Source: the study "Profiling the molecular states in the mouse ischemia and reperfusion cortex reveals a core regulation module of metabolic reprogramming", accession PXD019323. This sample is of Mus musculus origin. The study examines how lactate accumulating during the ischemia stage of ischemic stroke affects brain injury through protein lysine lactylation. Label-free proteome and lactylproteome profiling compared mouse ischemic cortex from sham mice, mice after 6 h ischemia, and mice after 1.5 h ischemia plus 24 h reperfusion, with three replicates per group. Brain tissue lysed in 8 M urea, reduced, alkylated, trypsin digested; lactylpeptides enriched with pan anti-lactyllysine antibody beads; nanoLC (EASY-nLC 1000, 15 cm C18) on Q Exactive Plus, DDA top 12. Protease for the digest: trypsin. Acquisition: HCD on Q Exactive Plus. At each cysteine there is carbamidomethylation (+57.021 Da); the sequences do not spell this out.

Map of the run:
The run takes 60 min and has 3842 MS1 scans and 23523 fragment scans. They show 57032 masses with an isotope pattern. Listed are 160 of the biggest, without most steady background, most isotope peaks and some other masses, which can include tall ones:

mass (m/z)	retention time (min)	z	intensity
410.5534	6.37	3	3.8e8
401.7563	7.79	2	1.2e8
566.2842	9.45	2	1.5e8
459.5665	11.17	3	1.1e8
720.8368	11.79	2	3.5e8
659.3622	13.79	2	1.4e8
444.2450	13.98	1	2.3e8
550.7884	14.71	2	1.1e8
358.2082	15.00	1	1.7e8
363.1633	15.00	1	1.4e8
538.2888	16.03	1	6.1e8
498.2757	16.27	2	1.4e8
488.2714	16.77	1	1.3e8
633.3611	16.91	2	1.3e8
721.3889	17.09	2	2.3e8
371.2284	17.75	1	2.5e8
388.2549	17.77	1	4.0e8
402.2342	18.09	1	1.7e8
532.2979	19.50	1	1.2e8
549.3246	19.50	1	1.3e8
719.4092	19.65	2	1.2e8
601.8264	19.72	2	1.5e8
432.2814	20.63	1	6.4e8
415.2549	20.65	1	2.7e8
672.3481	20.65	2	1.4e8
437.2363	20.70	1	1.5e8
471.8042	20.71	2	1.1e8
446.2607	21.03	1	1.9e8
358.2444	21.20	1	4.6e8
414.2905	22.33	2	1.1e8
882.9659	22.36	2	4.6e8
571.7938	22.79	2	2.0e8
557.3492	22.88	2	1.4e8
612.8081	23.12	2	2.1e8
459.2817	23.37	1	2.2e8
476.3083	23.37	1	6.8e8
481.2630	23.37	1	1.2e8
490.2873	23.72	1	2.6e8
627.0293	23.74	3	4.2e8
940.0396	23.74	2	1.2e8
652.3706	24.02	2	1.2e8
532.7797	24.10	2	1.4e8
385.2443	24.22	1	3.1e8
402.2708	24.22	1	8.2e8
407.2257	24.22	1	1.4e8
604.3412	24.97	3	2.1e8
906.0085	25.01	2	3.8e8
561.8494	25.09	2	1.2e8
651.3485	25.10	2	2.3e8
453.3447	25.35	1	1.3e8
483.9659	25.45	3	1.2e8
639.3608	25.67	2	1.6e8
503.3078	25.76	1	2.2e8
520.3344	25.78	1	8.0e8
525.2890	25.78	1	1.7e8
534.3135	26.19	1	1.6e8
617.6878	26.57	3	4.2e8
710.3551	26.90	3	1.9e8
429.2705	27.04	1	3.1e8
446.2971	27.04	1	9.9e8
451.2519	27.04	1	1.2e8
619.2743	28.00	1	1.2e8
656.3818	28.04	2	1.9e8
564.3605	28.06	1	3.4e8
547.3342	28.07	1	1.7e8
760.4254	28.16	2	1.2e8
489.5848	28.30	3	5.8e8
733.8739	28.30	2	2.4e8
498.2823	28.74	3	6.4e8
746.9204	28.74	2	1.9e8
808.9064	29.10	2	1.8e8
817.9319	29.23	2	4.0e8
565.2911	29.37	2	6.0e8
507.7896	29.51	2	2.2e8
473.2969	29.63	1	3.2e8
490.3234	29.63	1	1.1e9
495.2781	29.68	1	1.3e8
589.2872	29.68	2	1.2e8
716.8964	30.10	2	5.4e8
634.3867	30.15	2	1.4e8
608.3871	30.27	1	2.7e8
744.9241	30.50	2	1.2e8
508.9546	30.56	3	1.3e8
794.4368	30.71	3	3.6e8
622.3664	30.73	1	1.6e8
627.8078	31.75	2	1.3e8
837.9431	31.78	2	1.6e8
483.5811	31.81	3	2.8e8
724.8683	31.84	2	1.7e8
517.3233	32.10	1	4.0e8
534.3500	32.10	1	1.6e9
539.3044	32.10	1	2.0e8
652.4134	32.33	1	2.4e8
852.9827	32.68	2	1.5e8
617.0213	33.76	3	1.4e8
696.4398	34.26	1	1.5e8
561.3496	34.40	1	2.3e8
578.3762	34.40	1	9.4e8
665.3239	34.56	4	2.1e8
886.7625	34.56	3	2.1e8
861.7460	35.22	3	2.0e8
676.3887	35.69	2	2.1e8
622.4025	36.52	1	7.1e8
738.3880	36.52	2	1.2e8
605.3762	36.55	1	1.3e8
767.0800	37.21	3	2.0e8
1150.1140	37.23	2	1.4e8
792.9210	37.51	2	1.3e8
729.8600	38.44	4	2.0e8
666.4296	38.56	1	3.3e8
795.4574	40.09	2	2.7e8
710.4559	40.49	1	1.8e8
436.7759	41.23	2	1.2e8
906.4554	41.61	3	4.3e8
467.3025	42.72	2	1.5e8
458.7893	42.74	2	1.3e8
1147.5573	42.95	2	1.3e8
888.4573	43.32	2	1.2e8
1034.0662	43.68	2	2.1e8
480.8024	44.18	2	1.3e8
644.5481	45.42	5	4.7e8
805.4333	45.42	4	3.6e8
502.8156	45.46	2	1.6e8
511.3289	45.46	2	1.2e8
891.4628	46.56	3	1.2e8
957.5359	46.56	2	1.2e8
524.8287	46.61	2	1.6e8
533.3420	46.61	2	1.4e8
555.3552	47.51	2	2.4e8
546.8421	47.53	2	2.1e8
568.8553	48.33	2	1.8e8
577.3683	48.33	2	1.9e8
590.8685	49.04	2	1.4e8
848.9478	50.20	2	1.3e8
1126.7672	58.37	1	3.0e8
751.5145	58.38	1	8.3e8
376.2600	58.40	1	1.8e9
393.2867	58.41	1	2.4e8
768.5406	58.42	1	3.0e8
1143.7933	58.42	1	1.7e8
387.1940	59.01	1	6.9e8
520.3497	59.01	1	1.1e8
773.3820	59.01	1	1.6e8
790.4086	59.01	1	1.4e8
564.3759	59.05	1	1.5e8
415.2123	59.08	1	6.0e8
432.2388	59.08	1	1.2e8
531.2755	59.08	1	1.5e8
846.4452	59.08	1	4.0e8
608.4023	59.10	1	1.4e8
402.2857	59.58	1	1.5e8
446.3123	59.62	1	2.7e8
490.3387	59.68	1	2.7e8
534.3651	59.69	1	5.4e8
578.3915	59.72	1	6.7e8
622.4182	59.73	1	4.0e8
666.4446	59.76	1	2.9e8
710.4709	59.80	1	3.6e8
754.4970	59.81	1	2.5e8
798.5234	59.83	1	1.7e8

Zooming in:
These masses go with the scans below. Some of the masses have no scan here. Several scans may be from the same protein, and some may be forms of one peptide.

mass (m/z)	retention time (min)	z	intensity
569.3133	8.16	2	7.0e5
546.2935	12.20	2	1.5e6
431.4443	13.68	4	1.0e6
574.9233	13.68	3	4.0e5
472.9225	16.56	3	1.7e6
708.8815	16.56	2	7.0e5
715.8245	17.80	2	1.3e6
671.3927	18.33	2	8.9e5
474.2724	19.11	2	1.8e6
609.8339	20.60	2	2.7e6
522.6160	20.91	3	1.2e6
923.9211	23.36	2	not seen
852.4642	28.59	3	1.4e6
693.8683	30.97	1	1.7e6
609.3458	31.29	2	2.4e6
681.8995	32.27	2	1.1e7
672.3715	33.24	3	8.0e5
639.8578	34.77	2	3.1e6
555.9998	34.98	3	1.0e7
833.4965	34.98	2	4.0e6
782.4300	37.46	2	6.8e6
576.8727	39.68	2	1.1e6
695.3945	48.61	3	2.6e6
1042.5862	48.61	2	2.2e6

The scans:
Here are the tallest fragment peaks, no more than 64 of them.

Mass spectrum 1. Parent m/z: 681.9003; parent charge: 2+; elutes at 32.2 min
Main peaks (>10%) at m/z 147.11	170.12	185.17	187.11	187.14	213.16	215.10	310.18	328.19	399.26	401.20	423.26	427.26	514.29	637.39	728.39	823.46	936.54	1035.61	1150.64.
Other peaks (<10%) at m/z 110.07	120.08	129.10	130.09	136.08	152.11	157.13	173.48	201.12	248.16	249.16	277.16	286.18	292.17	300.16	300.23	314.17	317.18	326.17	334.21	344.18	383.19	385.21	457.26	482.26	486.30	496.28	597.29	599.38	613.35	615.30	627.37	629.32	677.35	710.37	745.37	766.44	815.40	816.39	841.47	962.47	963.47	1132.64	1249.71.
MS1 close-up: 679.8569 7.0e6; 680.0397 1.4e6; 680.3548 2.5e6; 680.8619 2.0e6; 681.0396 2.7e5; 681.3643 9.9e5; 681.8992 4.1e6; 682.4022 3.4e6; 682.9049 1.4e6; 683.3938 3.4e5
Ranked matches:
  IVDVIGEK[hydroxyisobutyryl]IYK	0.90
From: cAMP-dependent protein kinase type II-alpha regulatory subunit (Prkar2a, P12367)
What each peak is: 185.17 = a2, 328.19 = b3, 823.46 = y6, 401.20 = int(GEK[hydroxyisobutyryl]), 1150.64 = y9, 936.54 = y7, 213.16 = b2, 514.29 = int(IGEK[hydroxyisobutyryl]), 310.18 = y2, 399.26 = a4, 637.39 = y4, 187.11 = int(VD-CO), 215.10 = int(VD), 1035.61 = y8, 423.26 = y3, 147.11 = y1, 427.26 = b4, 314.17 = int(VDV), 383.19 = int(GEK[hydroxyisobutyryl]-H2O), 1249.71 = y10, 129.10 = y1-H2O, 766.44 = y5, 136.08 = immonium Y, 344.18 = int(EK[hydroxyisobutyryl]), 130.09 = y1-NH3, 326.17 = int(EK[hydroxyisobutyryl]-H2O), 249.16 = int(IY-CO), 300.16 = int(IGE), 292.17 = y2-H2O, 277.16 = int(IY), 1132.64 = y9-H2O, 457.26 = int(EK[hydroxyisobutyryl]I)

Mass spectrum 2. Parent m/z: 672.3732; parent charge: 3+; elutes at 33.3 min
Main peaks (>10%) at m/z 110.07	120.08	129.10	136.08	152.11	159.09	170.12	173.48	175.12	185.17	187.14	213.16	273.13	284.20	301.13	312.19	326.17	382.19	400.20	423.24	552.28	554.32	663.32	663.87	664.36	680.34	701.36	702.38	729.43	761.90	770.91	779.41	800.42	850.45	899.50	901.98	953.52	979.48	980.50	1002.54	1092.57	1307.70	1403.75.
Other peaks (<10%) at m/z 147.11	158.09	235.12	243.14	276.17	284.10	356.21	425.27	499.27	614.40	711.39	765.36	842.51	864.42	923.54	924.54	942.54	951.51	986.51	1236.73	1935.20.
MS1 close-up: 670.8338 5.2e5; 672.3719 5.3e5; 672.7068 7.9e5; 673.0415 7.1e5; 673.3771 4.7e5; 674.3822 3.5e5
Ranked matches:
  IVVYHPK[hydroxyisobutyryl]IEAVQEFTR	0.90
From: DENN domain-containing protein 10 (Dennd10, Q9D8N2)
What each peak is: 185.17 = a2, 1403.75 = y11, 110.07 = immonium H, 400.20 = int(VYH), 680.34 = y5, 213.16 = b2, 175.12 = y1, 702.38 = y11^2+, 120.08 = immonium F, 979.48 = y8, 850.45 = y7, 552.28 = y4, 312.19 = int(PK[hydroxyisobutyryl]), 1092.57 = y9, 901.98 = y14^2+, 779.41 = y6, 761.90 = y12-H2O^2+, 136.08 = immonium Y, 301.13 = int(YH), 284.20 = int(PK[hydroxyisobutyryl]-CO), 423.24 = y3, 770.91 = y12^2+, 273.13 = int(YH-CO), 554.32 = int(PK[hydroxyisobutyryl]IE), 499.27 = int(VVYH), 951.51 = y15^2+, 243.14 = int(IE), 158.09 = y1-NH3, 235.12 = int(HP), 924.54 = b7 isotope, 276.17 = y2, 923.54 = b7

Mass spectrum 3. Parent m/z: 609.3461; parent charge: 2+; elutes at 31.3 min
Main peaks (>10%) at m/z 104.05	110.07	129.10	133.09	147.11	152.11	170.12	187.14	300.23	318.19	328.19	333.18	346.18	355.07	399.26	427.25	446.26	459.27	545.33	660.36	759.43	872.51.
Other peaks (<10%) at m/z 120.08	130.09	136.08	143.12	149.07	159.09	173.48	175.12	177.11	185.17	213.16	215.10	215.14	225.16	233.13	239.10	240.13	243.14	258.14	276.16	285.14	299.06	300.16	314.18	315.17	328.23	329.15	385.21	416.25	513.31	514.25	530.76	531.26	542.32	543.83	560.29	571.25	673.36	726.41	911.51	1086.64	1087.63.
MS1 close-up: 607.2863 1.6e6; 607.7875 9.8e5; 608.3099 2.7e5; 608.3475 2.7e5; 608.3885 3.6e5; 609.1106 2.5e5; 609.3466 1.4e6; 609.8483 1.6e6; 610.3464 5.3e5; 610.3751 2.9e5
Ranked matches:
  MK[hydroxyisobutyryl]IVDVIGEK	0.90
From: cAMP-dependent protein kinase type II-alpha regulatory subunit (Prkar2a, P12367)
What each peak is: 872.51 = y8, 346.18 = b2, 759.43 = y7, 333.18 = y3, 104.05 = immonium M, 328.19 = int(IVD), 446.26 = y4, 660.36 = y6, 545.33 = y5, 318.19 = a2, 300.23 = int(K[hydroxyisobutyryl]I-CO), 147.11 = y1, 427.25 = int(IVDV), 129.10 = y1-H2O, 459.27 = b3, 258.14 = y2-H2O, 1086.64 = y9, 329.15 = b2-NH3, 213.16 = int(IV), 130.09 = y1-NH3, 215.10 = int(VD), 185.17 = int(IV-CO), 385.21 = int(DVIG), 315.17 = y3-H2O, 276.16 = y2, 328.23 = int(K[hydroxyisobutyryl]I), 542.32 = int(K[hydroxyisobutyryl]IVD), 673.36 = b5, 300.16 = int(IGE), 543.83 = y9^2+

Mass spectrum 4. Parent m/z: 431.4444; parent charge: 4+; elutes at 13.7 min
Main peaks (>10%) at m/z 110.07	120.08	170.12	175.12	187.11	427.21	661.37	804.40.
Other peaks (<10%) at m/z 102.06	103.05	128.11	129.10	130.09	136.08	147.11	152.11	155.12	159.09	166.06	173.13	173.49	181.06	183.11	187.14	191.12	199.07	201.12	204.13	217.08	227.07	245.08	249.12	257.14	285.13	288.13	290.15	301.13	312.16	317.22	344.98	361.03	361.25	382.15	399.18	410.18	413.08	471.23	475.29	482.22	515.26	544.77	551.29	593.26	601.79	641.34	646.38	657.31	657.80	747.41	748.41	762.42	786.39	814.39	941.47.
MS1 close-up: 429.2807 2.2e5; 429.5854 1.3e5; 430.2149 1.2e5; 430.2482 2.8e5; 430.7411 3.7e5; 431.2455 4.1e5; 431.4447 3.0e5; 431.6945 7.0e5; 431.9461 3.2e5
Ranked matches:
  FEDENFHYK[hydroxyisobutyryl]HDR	0.90
From: Peptidyl-prolyl cis-trans isomerase D (Ppid, Q9CR16)
What each peak is: 120.08 = immonium F, 110.07 = immonium H, 804.40 = y5, 175.12 = y1, 427.21 = y3, 641.34 = y4, 471.23 = y6^2+, 102.06 = immonium E, 249.12 = a2, 217.08 = int(ED-CO), 941.47 = y6, 136.08 = immonium Y, 290.15 = y2, 227.07 = int(ED-H2O), 245.08 = int(ED), 285.13 = int(FH), 601.79 = y8^2+, 515.26 = int(HYK[hydroxyisobutyryl]), 657.80 = y9-NH3^2+, 786.39 = y5-H2O, 657.31 = y9-H2O^2+, 301.13 = int(HY), 410.18 = y3-NH3, 544.77 = y7^2+, 399.18 = int(NFH), 257.14 = int(FH-CO)

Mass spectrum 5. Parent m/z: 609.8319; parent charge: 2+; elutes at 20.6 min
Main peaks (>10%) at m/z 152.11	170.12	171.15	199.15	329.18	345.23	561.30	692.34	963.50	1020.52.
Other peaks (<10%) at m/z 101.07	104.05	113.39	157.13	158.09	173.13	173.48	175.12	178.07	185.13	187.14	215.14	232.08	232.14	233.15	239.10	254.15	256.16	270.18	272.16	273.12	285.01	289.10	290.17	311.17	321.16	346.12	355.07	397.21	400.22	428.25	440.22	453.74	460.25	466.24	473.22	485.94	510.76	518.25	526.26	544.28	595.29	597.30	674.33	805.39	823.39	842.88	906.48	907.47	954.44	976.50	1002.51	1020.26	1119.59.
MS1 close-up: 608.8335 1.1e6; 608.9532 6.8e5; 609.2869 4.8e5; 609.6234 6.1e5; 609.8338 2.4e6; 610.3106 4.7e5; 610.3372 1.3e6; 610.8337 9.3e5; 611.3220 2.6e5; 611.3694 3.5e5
Ranked matches:
  VVGGK[hydroxyisobutyryl]MTDLGR	0.90
From: Regulating synaptic membrane exocytosis protein 1 (Rims1, Q99NE5)
What each peak is: 1020.52 = y9, 171.15 = a2, 692.34 = y6, 345.23 = y3, 561.30 = y5, 329.18 = int(GGK[hydroxyisobutyryl]), 199.15 = b2, 963.50 = y8, 175.12 = y1, 272.16 = int(GK[hydroxyisobutyryl]), 232.14 = y2, 906.48 = y7, 1119.59 = y10, 460.25 = y4, 1002.51 = y9-H2O, 256.16 = b3, 158.09 = y1-NH3, 104.05 = immonium M, 544.28 = y5-NH3, 674.33 = y6-H2O, 453.74 = y7^2+, 510.76 = y9^2+, 428.25 = int(VGGK[hydroxyisobutyryl])

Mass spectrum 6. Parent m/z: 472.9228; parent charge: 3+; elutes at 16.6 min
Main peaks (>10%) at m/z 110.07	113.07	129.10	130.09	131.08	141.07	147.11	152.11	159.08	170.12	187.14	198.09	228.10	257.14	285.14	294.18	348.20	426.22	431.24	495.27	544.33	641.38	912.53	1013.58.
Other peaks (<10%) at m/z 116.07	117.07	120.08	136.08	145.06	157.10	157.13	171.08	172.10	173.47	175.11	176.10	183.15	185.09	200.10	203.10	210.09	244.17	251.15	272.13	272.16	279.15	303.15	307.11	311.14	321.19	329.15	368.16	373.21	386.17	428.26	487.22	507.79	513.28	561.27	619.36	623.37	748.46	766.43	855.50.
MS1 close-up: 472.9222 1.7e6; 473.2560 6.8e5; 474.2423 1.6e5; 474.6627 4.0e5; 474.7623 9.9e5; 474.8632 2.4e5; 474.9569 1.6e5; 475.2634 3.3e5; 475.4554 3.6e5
Ranked matches:
  GTGSTTGK[hydroxyisobutyryl]PLHFK	0.90
From: Peptidyl-prolyl cis-trans isomerase D (Ppid, Q9CR16)
What each peak is: 641.38 = y5, 131.08 = a2, 431.24 = y3, 110.07 = immonium H, 159.08 = b2, 348.20 = int(PLH), 141.07 = b2-H2O, 294.18 = y2, 912.53 = y7, 285.14 = int(HF), 129.10 = y1-H2O, 130.09 = y1-NH3, 1013.58 = y8, 147.11 = y1, 495.27 = int(PLHF), 198.09 = b3-H2O, 544.33 = y4, 257.14 = int(HF-CO), 855.50 = y6, 373.21 = int(TGK[hydroxyisobutyryl]), 272.16 = int(GK[hydroxyisobutyryl]), 185.09 = int(TT-H2O), 203.10 = int(TT), 251.15 = int(LH), 321.19 = y5^2+, 120.08 = immonium F, 145.06 = int(GS), 386.17 = b5-H2O, 117.07 = int(GS-CO), 175.11 = int(TT-CO), 428.26 = y6^2+, 244.17 = int(GK[hydroxyisobutyryl]-CO), 487.22 = b6-H2O

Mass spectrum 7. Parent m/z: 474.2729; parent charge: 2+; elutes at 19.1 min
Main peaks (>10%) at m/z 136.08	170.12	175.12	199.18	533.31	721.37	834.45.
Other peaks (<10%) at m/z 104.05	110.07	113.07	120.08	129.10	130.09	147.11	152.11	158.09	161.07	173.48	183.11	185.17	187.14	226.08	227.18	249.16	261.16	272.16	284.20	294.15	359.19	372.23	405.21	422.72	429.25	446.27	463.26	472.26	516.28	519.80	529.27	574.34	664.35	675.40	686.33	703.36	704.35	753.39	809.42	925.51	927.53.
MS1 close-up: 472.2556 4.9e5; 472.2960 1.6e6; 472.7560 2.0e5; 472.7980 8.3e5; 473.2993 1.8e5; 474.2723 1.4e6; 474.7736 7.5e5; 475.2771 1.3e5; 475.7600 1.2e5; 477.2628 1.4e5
Ranked matches:
  LLGMSGK[hydroxyisobutyryl]R	0.90
From: Nucleophosmin (Npm1, Q61937)
What each peak is: 721.37 = y6, 199.18 = a2, 834.45 = y7, 533.31 = y4, 175.12 = y1, 227.18 = b2, 664.35 = y5, 284.20 = b3, 446.27 = y3, 704.35 = y6-NH3, 703.36 = y6-H2O, 516.28 = y4-NH3, 429.25 = y3-NH3, 372.23 = y2-NH3, 359.19 = int(SGK[hydroxyisobutyryl]), 272.16 = int(GK[hydroxyisobutyryl]), 104.05 = immonium M, 158.09 = y1-NH3

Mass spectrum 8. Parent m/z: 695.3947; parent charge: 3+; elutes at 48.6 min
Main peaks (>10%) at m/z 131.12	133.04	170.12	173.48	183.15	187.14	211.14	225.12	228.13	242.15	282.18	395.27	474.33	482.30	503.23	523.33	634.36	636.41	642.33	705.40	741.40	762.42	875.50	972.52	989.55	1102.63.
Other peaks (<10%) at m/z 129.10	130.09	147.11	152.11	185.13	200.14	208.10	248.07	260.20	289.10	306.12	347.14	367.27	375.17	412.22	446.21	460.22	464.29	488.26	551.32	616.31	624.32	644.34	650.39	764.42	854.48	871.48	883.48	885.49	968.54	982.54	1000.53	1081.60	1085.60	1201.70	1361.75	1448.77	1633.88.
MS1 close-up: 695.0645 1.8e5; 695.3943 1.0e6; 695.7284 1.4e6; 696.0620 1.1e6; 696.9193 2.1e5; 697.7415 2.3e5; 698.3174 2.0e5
Ranked matches:
  LQPIALSCVLNIGACK[hydroxyisobutyryl]LK	0.90
From: Peptidyl-prolyl cis-trans isomerase D (Ppid, Q9CR16)
What each peak is: 762.42 = y6, 242.15 = b2, 282.18 = int(PIA), 989.55 = y8, 183.15 = int(PI-CO), 875.50 = y7, 211.14 = int(PI), 634.36 = y4, 395.27 = int(PIAL), 225.12 = b2-NH3, 1102.63 = y9, 705.40 = y5, 523.33 = b5, 474.33 = y3, 228.13 = int(LN), 133.04 = immonium C(cam), 642.33 = int(PIALSC), 972.52 = y8-NH3, 636.41 = b6, 503.23 = int(GACK[hydroxyisobutyryl]), 482.30 = int(PIALS), 200.14 = int(LN-CO), 347.14 = int(SCV), 260.20 = y2, 147.11 = y1, 1085.60 = y9-NH3, 982.54 = b9, 375.17 = int(CK[hydroxyisobutyryl]), 1448.77 = y12, 883.48 = b8, 130.09 = y1-NH3, 248.07 = int(SC), 129.10 = y1-H2O, 1201.70 = y10, 289.10 = int(GAC), 1361.75 = y11, 460.22 = int(LSCV), 446.21 = int(ACK[hydroxyisobutyryl]), 185.13 = int(IA), 488.26 = int(CK[hydroxyisobutyryl]L)

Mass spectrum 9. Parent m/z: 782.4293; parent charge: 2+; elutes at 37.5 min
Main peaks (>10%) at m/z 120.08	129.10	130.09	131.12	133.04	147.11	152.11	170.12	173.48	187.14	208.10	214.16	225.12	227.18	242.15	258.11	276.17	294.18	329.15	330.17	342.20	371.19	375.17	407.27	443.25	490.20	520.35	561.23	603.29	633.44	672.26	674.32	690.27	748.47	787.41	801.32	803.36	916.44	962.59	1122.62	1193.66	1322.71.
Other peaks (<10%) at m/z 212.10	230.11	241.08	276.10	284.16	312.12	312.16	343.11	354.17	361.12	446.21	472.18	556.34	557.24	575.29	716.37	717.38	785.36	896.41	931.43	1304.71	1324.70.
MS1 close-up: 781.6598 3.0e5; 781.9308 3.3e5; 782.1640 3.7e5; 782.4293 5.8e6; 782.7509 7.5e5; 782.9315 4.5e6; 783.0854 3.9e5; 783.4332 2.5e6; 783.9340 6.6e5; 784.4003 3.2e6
Ranked matches:
  LQEACK[hydroxyisobutyryl]DILLFK	0.90
From: cAMP-dependent protein kinase type II-alpha regulatory subunit (Prkar2a, P12367) (or a close relative)
What each peak is: 242.15 = b2, 294.18 = y2, 147.11 = y1, 225.12 = b2-NH3, 520.35 = y4, 490.20 = int(CK[hydroxyisobutyryl]D), 407.27 = y3, 1322.71 = y10, 371.19 = b3, 129.10 = y1-H2O, 1193.66 = y9, 120.08 = immonium F, 130.09 = y1-NH3, 748.47 = y6, 561.23 = int(ACK[hydroxyisobutyryl]D), 603.29 = int(CK[hydroxyisobutyryl]DI), 633.44 = y5, 962.59 = y7, 133.04 = immonium C(cam), 342.20 = int(DIL), 1122.62 = y8, 258.11 = int(QE), 330.17 = int(K[hydroxyisobutyryl]D), 375.17 = int(CK[hydroxyisobutyryl]), 276.17 = y2-H2O, 443.25 = int(K[hydroxyisobutyryl]DI), 329.15 = int(QEA), 214.16 = a2, 227.18 = int(IL), 931.43 = b7, 354.17 = b3-NH3, 230.11 = int(QE-CO), 446.21 = int(ACK[hydroxyisobutyryl]), 361.12 = int(EAC), 556.34 = int(K[hydroxyisobutyryl]DIL), 343.11 = int(EAC-H2O)

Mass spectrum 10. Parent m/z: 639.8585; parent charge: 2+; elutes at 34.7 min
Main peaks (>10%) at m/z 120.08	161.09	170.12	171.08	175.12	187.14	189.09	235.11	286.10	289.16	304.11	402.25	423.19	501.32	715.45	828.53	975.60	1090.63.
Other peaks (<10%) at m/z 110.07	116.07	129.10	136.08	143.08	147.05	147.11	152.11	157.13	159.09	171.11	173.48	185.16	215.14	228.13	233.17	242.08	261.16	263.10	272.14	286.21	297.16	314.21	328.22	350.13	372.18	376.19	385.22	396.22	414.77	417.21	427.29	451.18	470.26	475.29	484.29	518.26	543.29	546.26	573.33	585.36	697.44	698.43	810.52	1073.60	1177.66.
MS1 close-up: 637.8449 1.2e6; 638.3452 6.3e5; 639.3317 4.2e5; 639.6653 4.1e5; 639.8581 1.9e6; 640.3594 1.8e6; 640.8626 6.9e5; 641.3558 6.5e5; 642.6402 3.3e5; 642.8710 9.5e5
Ranked matches:
  TSDFLK[hydroxyisobutyryl]VLNR	0.90
From: Actin-related protein 2/3 complex subunit 2 (Arpc2, Q9CVB6)
What each peak is: 715.45 = y5, 828.53 = y6, 501.32 = y4, 1090.63 = y8, 304.11 = b3, 975.60 = y7, 286.10 = b3-H2O, 161.09 = a2, 402.25 = y3, 120.08 = immonium F, 175.12 = y1, 289.16 = y2, 189.09 = b2, 235.11 = int(DF-CO), 171.08 = b2-H2O, 423.19 = a4, 1177.66 = y9, 272.14 = y2-NH3, 350.13 = int(SDF), 263.10 = int(DF), 233.17 = int(FL-CO), 451.18 = b4, 328.22 = int(LK[hydroxyisobutyryl]), 385.22 = y3-NH3, 475.29 = int(FLK[hydroxyisobutyryl]), 484.29 = y4-NH3, 314.21 = int(K[hydroxyisobutyryl]V), 286.21 = int(K[hydroxyisobutyryl]V-CO), 427.29 = int(LK[hydroxyisobutyryl]V), 414.77 = y6^2+, 1073.60 = y8-NH3, 261.16 = int(FL), 376.19 = int(DFL), 228.13 = int(LN), 546.26 = b5-H2O

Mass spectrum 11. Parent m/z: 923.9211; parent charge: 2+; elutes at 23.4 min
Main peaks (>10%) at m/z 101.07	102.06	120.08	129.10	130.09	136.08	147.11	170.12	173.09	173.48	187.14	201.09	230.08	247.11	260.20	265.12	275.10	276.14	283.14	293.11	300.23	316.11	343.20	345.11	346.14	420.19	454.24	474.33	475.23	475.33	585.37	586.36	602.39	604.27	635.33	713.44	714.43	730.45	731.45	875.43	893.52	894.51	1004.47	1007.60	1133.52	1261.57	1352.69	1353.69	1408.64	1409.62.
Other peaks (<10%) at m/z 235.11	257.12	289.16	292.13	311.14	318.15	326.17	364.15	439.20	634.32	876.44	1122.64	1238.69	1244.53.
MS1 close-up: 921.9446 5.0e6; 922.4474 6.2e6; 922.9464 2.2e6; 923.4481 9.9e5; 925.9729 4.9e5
Ranked matches:
  YFQFQEEGK[hydroxyisobutyryl]EGENR	0.90
From: Actin-related protein 2/3 complex subunit 2 (Arpc2, Q9CVB6)
What each peak is: 136.08 = immonium Y, 875.43 = y7, 283.14 = a2, 1133.52 = y9, 1408.64 = y11, 1004.47 = y8, 120.08 = immonium F, 1261.57 = y10, 101.07 = immonium Q, 475.23 = y4, 316.11 = int(EEG), 102.06 = immonium E, 604.27 = y5, 439.20 = b3, 1244.53 = y10-NH3, 289.16 = y2, 311.14 = b2

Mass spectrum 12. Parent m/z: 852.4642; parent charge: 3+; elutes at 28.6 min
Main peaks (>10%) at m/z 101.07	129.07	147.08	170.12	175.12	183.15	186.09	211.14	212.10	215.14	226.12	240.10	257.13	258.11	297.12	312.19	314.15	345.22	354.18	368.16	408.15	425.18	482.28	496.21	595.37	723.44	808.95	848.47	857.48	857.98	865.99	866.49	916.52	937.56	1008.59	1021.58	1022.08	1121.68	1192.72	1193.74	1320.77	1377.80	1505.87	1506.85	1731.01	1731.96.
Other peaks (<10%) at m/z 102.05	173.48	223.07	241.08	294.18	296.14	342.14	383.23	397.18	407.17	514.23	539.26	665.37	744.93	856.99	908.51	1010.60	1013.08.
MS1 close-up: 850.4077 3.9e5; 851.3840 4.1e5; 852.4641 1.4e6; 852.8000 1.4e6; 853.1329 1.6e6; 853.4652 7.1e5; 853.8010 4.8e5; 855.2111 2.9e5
Ranked matches:
  EQGQAPITPQQGQALAK[hydroxyisobutyryl]QIHAVR	0.90
From: Rho-related GTP-binding protein RhoG (Rhog, P84096)
What each peak is: 240.10 = b2-H2O, 866.49 = y15^2+ isotope, 865.99 = y15^2+, 297.12 = b3-H2O, 314.15 = int(QGQ), 1008.59 = y8, 1377.80 = y12, 482.28 = y4, 186.09 = int(QG), 496.21 = b5-H2O, 1121.68 = y9, 425.18 = b4-H2O, 723.44 = y6, 1022.08 = y18^2+ isotope, 937.56 = y7, 1192.72 = y10, 312.19 = int(PIT), 916.52 = y16^2+, 226.12 = int(PQ), 183.15 = int(PI-CO), 354.18 = int(PQQ), 345.22 = y3, 258.11 = b2, 211.14 = int(PI), 175.12 = y1, 1505.87 = y13, 257.13 = int(QQ), 1021.58 = y18^2+, 857.98 = y15-NH3^2+ isotope, 101.07 = immonium Q, 857.48 = y15-NH3^2+, 808.95 = y14-NH3^2+, 595.37 = y5, 215.14 = int(IT), 1320.77 = y11, 241.08 = b2-NH3, 102.05 = a1, 383.23 = int(APIT), 294.18 = int(PIT-H2O), 539.26 = int(PQQGQ), 514.23 = b5, 1013.08 = y18-NH3^2+

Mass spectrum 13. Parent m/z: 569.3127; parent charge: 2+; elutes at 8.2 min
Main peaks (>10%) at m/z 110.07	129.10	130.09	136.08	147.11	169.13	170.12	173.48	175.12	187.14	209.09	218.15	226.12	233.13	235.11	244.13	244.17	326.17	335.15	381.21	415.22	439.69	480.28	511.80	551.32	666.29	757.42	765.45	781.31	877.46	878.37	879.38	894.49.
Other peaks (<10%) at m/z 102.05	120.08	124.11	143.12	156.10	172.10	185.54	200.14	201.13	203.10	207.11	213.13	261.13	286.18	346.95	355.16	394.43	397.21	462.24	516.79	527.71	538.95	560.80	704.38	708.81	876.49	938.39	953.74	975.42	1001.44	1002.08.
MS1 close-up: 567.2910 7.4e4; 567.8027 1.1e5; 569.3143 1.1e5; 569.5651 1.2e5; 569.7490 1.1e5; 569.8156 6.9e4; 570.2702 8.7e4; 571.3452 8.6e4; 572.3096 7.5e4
Ranked matches:
  DKEK[hydroxyisobutyryl]AVYAK	0.90
From: Peptidyl-prolyl cis-trans isomerase D (Ppid, Q9CR16)
What each peak is: 129.10 = y1-H2O, 147.11 = y1, 218.15 = y2, 130.09 = y1-NH3, 136.08 = immonium Y, 381.21 = y3, 894.49 = y7, 226.12 = b2-H2O, 415.22 = int(EK[hydroxyisobutyryl]A), 757.42 = b6, 551.32 = y5, 244.13 = b2, 765.45 = y6, 511.80 = y8^2+, 480.28 = y4, 877.46 = y7-NH3, 201.13 = y2-NH3, 397.21 = int(EK[hydroxyisobutyryl]A-H2O), 876.49 = y7-H2O, 560.80 = precursor-NH3^2+, 200.14 = y2-H2O, 355.16 = b3-H2O, 102.05 = immonium E

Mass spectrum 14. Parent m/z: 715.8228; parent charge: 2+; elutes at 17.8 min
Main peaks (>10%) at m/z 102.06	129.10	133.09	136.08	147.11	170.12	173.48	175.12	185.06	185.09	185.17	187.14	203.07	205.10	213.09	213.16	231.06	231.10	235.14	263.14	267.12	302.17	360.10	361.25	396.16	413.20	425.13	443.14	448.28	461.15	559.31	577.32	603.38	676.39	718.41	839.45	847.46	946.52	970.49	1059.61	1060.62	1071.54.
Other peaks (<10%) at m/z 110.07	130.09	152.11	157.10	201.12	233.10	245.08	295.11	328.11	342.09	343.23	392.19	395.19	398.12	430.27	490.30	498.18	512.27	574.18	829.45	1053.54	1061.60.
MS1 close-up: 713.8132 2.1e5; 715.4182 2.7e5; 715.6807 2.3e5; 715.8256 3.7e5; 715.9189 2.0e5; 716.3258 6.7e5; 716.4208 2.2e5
Ranked matches:
  DDETMYVESK[hydroxyisobutyryl]K	0.90
From: Actin-related protein 2/3 complex subunit 2 (Arpc2, Q9CVB6)
What each peak is: 839.45 = y6, 231.06 = b2, 448.28 = y3, 676.39 = y5, 577.32 = y4, 443.14 = b4-H2O, 970.49 = y7, 203.07 = a2, 361.25 = y2, 360.10 = b3, 1071.54 = y8, 461.15 = b4, 559.31 = y4-H2O, 213.09 = int(ET-H2O), 136.08 = immonium Y, 102.06 = immonium E, 147.11 = y1, 302.17 = int(SK[hydroxyisobutyryl]), 396.16 = int(TMY), 129.10 = y1-H2O, 267.12 = int(MY-CO), 263.14 = int(YV), 235.14 = int(YV-CO), 231.10 = int(ET), 205.10 = int(TM-CO), 245.08 = int(DE), 130.09 = y1-NH3, 392.19 = int(YVE), 233.10 = int(TM), 1053.54 = y8-H2O, 342.09 = b3-H2O, 295.11 = int(MY), 430.27 = y3-H2O, 343.23 = y2-H2O, 574.18 = b5-H2O

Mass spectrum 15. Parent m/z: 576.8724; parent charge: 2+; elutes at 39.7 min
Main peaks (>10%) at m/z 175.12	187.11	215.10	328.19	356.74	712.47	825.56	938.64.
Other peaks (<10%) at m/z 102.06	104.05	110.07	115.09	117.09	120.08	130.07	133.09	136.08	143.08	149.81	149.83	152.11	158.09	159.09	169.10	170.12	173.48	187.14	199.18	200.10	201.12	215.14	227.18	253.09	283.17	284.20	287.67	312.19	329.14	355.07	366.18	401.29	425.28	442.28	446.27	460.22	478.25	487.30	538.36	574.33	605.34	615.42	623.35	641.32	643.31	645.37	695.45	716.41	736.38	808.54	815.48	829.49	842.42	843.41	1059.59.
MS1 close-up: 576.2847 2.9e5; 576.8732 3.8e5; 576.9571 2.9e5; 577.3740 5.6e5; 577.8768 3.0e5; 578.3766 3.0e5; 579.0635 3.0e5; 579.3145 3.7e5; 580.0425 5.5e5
Ranked matches:
  DVLIPK[hydroxyisobutyryl]IIR	0.90
From: COX assembly mitochondrial protein homolog (Cmc1, Q9CPZ8)
What each peak is: 712.47 = y5, 215.10 = b2, 187.11 = a2, 356.74 = y5^2+, 328.19 = b3, 825.56 = y6, 938.64 = y7, 175.12 = y1, 312.19 = int(PK[hydroxyisobutyryl]), 199.18 = int(LI-CO), 425.28 = int(IPK[hydroxyisobutyryl]), 695.45 = y5-NH3, 284.20 = int(PK[hydroxyisobutyryl]-CO), 615.42 = y4, 538.36 = int(LIPK[hydroxyisobutyryl]), 401.29 = y3, 158.09 = y1-NH3, 227.18 = int(LI)

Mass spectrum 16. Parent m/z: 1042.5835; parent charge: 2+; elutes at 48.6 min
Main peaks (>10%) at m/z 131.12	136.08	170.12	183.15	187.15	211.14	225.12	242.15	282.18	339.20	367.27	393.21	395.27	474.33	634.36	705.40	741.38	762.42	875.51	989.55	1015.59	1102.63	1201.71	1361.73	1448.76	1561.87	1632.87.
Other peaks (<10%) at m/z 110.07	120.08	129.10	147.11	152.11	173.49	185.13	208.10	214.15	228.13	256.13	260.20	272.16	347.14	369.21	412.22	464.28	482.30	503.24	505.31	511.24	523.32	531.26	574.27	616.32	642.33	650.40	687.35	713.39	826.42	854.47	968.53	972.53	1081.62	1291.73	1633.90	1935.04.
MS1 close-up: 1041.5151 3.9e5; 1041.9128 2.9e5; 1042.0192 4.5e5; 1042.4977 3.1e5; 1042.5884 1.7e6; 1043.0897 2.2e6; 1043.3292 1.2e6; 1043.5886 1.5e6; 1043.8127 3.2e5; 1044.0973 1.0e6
The same neutral mass as scan 8, in a different charge state and at about the same time. Shared peaks include that scan's y5, y6, y7, y8, y9, y10, y11 and y12.
Ranked matches:
  LQPIALSCVLNIGACK[hydroxyisobutyryl]LK	0.90
From: Peptidyl-prolyl cis-trans isomerase D (Ppid, Q9CR16)
What each peak is: 282.18 = int(PIA), 762.42 = y6, 183.15 = int(PI-CO), 242.15 = b2, 211.14 = int(PI), 989.55 = y8, 1102.63 = y9, 1448.76 = y12, 875.51 = y7, 395.27 = int(PIAL), 634.36 = y4, 1361.73 = y11, 225.12 = b2-NH3, 1201.71 = y10, 1561.87 = y13, 705.40 = y5, 474.33 = y3, 1632.87 = y14, 339.20 = b3, 523.32 = b5, 347.14 = int(SCV), 129.10 = y1-H2O, 147.11 = y1, 260.20 = y2, 185.13 = int(IA), 482.30 = int(PIALS), 642.33 = int(PIALSC), 972.53 = y8-NH3, 505.31 = b5-H2O, 228.13 = int(LN), 214.15 = a2, 272.16 = int(ALS)

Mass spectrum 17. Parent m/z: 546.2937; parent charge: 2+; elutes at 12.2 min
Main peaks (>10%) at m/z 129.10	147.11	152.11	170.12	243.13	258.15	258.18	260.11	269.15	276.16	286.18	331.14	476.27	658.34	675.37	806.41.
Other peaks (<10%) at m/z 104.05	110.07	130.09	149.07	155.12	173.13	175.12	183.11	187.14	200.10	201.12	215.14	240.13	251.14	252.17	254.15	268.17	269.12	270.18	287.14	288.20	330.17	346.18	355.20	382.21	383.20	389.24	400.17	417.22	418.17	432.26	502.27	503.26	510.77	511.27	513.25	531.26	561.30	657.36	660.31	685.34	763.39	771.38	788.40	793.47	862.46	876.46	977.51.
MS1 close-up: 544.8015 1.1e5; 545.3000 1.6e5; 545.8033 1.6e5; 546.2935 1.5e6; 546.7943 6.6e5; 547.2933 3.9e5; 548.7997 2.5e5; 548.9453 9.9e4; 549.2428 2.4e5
Ranked matches:
  AK[hydroxyisobutyryl]MQASIEK	0.90
From: Nucleophosmin (Npm1, Q61937)
What each peak is: 806.41 = y7, 286.18 = b2, 243.13 = int(IE), 675.37 = y6, 269.15 = b2-NH3, 476.27 = y4, 276.16 = y2, 258.18 = a2, 258.15 = y2-H2O, 658.34 = y6-NH3, 260.11 = int(MQ), 147.11 = y1, 129.10 = y1-H2O, 331.14 = int(MQA), 215.14 = int(IE-CO), 389.24 = y3, 130.09 = y1-NH3, 418.17 = int(MQAS), 201.12 = int(SI), 657.36 = y6-H2O, 268.17 = b2-H2O, 510.77 = y8^2+, 104.05 = immonium M, 417.22 = b3, 200.10 = int(QA), 173.13 = int(SI-CO), 788.40 = y7-H2O, 269.12 = int(QAS-H2O), 287.14 = int(QAS), 330.17 = int(SIE), 183.11 = int(SI-H2O), 685.34 = b6-H2O, 346.18 = int(K[hydroxyisobutyryl]M)

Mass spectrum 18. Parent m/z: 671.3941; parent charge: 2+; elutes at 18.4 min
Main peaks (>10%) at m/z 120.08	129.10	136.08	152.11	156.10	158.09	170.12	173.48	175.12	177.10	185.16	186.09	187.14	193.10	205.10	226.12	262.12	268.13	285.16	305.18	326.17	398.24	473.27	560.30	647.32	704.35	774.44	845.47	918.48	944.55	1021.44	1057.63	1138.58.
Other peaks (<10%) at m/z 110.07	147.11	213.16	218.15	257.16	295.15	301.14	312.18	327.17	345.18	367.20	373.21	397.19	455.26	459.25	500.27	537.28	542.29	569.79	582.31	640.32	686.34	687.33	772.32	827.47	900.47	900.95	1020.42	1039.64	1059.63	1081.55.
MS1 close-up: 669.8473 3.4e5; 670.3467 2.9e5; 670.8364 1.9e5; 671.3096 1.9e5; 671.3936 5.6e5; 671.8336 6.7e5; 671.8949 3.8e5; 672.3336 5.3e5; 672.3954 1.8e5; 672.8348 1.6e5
Ranked matches:
  NAVIVAK[hydroxyisobutyryl]SPASAK	0.90
From: Phosphoribosyl pyrophosphate synthase-associated protein 2 (Prpsap2, Q8R574)
What each peak is: 285.16 = b3, 186.09 = b2, 473.27 = y5, 560.30 = y6, 845.47 = y8, 944.55 = y9, 158.09 = a2, 1057.63 = y10, 774.44 = y7, 185.16 = int(VI-CO), 398.24 = b4, 268.13 = b3-NH3, 305.18 = y3, 129.10 = y1-H2O, 257.16 = a3, 213.16 = int(VI), 147.11 = y1, 373.21 = int(AK[hydroxyisobutyryl]S), 827.47 = y8-H2O, 455.26 = y5-H2O, 542.29 = y6-H2O, 218.15 = y2

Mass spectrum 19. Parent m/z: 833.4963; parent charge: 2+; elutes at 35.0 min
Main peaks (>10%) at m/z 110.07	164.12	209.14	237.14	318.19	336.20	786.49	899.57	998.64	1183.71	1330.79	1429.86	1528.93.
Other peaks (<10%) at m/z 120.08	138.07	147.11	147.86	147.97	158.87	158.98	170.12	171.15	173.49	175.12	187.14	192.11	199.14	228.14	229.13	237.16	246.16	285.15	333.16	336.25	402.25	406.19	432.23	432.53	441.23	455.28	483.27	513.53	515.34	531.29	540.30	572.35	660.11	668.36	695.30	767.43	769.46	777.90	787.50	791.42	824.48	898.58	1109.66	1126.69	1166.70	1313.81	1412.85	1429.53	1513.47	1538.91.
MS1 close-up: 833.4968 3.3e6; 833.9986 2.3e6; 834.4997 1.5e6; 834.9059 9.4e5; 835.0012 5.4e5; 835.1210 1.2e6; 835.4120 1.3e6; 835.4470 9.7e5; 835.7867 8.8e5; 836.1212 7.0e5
Ranked matches:
  HVVFGQVIK[hydroxyisobutyryl]GLGVAR	0.90
From: Peptidyl-prolyl cis-trans isomerase D (Ppid, Q9CR16)
What each peak is: 209.14 = a2, 1429.86 = y13, 237.14 = b2, 1330.79 = y12, 110.07 = immonium H, 318.19 = b3-H2O, 1183.71 = y11, 336.20 = b3, 899.57 = y8, 998.64 = y9, 1528.93 = y14, 786.49 = y7, 572.35 = y6, 1126.69 = y10, 175.12 = y1, 767.43 = b7, 483.27 = b4, 402.25 = y4, 333.16 = int(FGQ), 432.23 = int(VFGQ), 120.08 = immonium F, 668.36 = b6, 171.15 = int(VV-CO), 455.28 = a4, 769.46 = y7-NH3, 199.14 = int(VV), 1412.85 = y13-NH3, 824.48 = precursor-H2O^2+, 228.14 = int(QV), 246.16 = y2, 540.30 = b5, 229.13 = y2-NH3, 1166.70 = y11-NH3, 1109.66 = y10-NH3, 515.34 = y5

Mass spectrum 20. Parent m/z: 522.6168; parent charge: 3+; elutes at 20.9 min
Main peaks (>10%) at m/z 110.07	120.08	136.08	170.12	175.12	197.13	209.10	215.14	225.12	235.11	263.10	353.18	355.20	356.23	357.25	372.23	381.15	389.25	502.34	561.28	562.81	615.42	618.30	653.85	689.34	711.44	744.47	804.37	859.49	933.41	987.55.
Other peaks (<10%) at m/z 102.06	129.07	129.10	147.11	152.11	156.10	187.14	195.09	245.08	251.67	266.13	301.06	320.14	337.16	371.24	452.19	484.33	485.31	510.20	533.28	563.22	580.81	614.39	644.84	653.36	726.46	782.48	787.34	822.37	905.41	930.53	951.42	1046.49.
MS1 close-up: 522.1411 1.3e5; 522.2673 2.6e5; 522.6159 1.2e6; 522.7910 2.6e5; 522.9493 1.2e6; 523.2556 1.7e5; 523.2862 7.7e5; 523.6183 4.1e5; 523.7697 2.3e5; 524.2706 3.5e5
Ranked matches:
  ELQAHGADELLK[hydroxyisobutyryl]R	0.90
From: Actin-related protein 2/3 complex subunit 2 (Arpc2, Q9CVB6)
What each peak is: 502.34 = y3, 389.25 = y2, 615.42 = y4, 215.14 = a2, 804.37 = b8-H2O, 987.55 = y8, 175.12 = y1, 933.41 = b9-H2O, 110.07 = immonium H, 562.81 = y9^2+, 744.47 = y5, 653.85 = y11-NH3^2+, 209.10 = int(AH), 353.18 = b3-H2O, 618.30 = b6-H2O, 561.28 = b5-H2O, 859.49 = y6, 689.34 = b7-H2O, 225.12 = b2-H2O, 381.15 = int(HGAD), 372.23 = y2-NH3, 726.46 = y5-H2O, 102.06 = a1, 930.53 = y7, 951.42 = b9, 251.67 = y3^2+, 653.36 = y11-H2O^2+, 266.13 = int(AHG), 484.33 = y3-H2O, 485.31 = y3-NH3, 195.09 = int(HG), 245.08 = int(DE), 822.37 = b8, 1046.49 = b10-H2O, 129.07 = int(GA), 337.16 = int(QAH), 371.24 = y2-H2O

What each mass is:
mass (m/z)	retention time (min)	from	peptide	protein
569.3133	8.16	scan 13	DKEK[hydroxyisobutyryl]AVYAK	Ppid
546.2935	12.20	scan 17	AK[hydroxyisobutyryl]MQASIEK	Npm1
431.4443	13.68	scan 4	FEDENFHYK[hydroxyisobutyryl]HDR	Ppid
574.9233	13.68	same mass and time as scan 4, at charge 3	FEDENFHYK[hydroxyisobutyryl]HDR	Ppid
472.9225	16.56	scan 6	GTGSTTGK[hydroxyisobutyryl]PLHFK	Ppid
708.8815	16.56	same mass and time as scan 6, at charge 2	GTGSTTGK[hydroxyisobutyryl]PLHFK	Ppid
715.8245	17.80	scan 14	DDETMYVESK[hydroxyisobutyryl]K	Arpc2
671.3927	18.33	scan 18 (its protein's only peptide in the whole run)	NAVIVAK[hydroxyisobutyryl]SPASAK	Prpsap2 (rests on one peptide)
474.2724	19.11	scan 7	LLGMSGK[hydroxyisobutyryl]R	Npm1
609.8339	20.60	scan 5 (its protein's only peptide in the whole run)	VVGGK[hydroxyisobutyryl]MTDLGR	Rims1 (rests on one peptide)
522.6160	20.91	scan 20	ELQAHGADELLK[hydroxyisobutyryl]R	Arpc2
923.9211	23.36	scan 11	YFQFQEEGK[hydroxyisobutyryl]EGENR	Arpc2
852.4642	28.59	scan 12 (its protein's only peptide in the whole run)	EQGQAPITPQQGQALAK[hydroxyisobutyryl]QIHAVR	Rhog (rests on one peptide)
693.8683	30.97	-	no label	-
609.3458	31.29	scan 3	MK[hydroxyisobutyryl]IVDVIGEK	Prkar2a
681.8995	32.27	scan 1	IVDVIGEK[hydroxyisobutyryl]IYK	Prkar2a
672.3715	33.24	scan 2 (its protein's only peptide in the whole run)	IVVYHPK[hydroxyisobutyryl]IEAVQEFTR	Dennd10 (rests on one peptide)
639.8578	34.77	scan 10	TSDFLK[hydroxyisobutyryl]VLNR	Arpc2
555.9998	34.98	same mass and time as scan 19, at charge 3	HVVFGQVIK[hydroxyisobutyryl]GLGVAR	Ppid
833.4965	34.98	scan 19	HVVFGQVIK[hydroxyisobutyryl]GLGVAR	Ppid
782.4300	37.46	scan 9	LQEACK[hydroxyisobutyryl]DILLFK	Prkar2a (or a close relative)
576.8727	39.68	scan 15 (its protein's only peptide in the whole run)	DVLIPK[hydroxyisobutyryl]IIR	Cmc1 (rests on one peptide)
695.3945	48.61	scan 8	LQPIALSCVLNIGACK[hydroxyisobutyryl]LK	Ppid
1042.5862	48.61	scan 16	LQPIALSCVLNIGACK[hydroxyisobutyryl]LK	Ppid

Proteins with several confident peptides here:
- Scans 1, 3 and 9: 3 peptides of cAMP-dependent protein kinase type II-alpha regulatory subunit (Prkar2a, P12367). These scans cover residues 127-138 and 268-280 of its 401 residues. 1 of the peptides could also come from a close relative.
- Scans 4, 6, 8, 13, 16 and 19: 5 peptides of Peptidyl-prolyl cis-trans isomerase D (Ppid, Q9CR16). These scans cover residues 57-69, 103-114, 146-160, 268-285 and 359-367 of its 370 residues.
- Scans 7 and 17: 2 peptides of Nucleophosmin (Npm1, Q61937). These scans cover residues 135-142 and 247-255 of its 292 residues.
- Scans 10, 11, 14 and 20: 4 peptides of Actin-related protein 2/3 complex subunit 2 (Arpc2, Q9CVB6). These scans cover residues 66-78, 128-141, 148-158 and 270-279 of its 300 residues.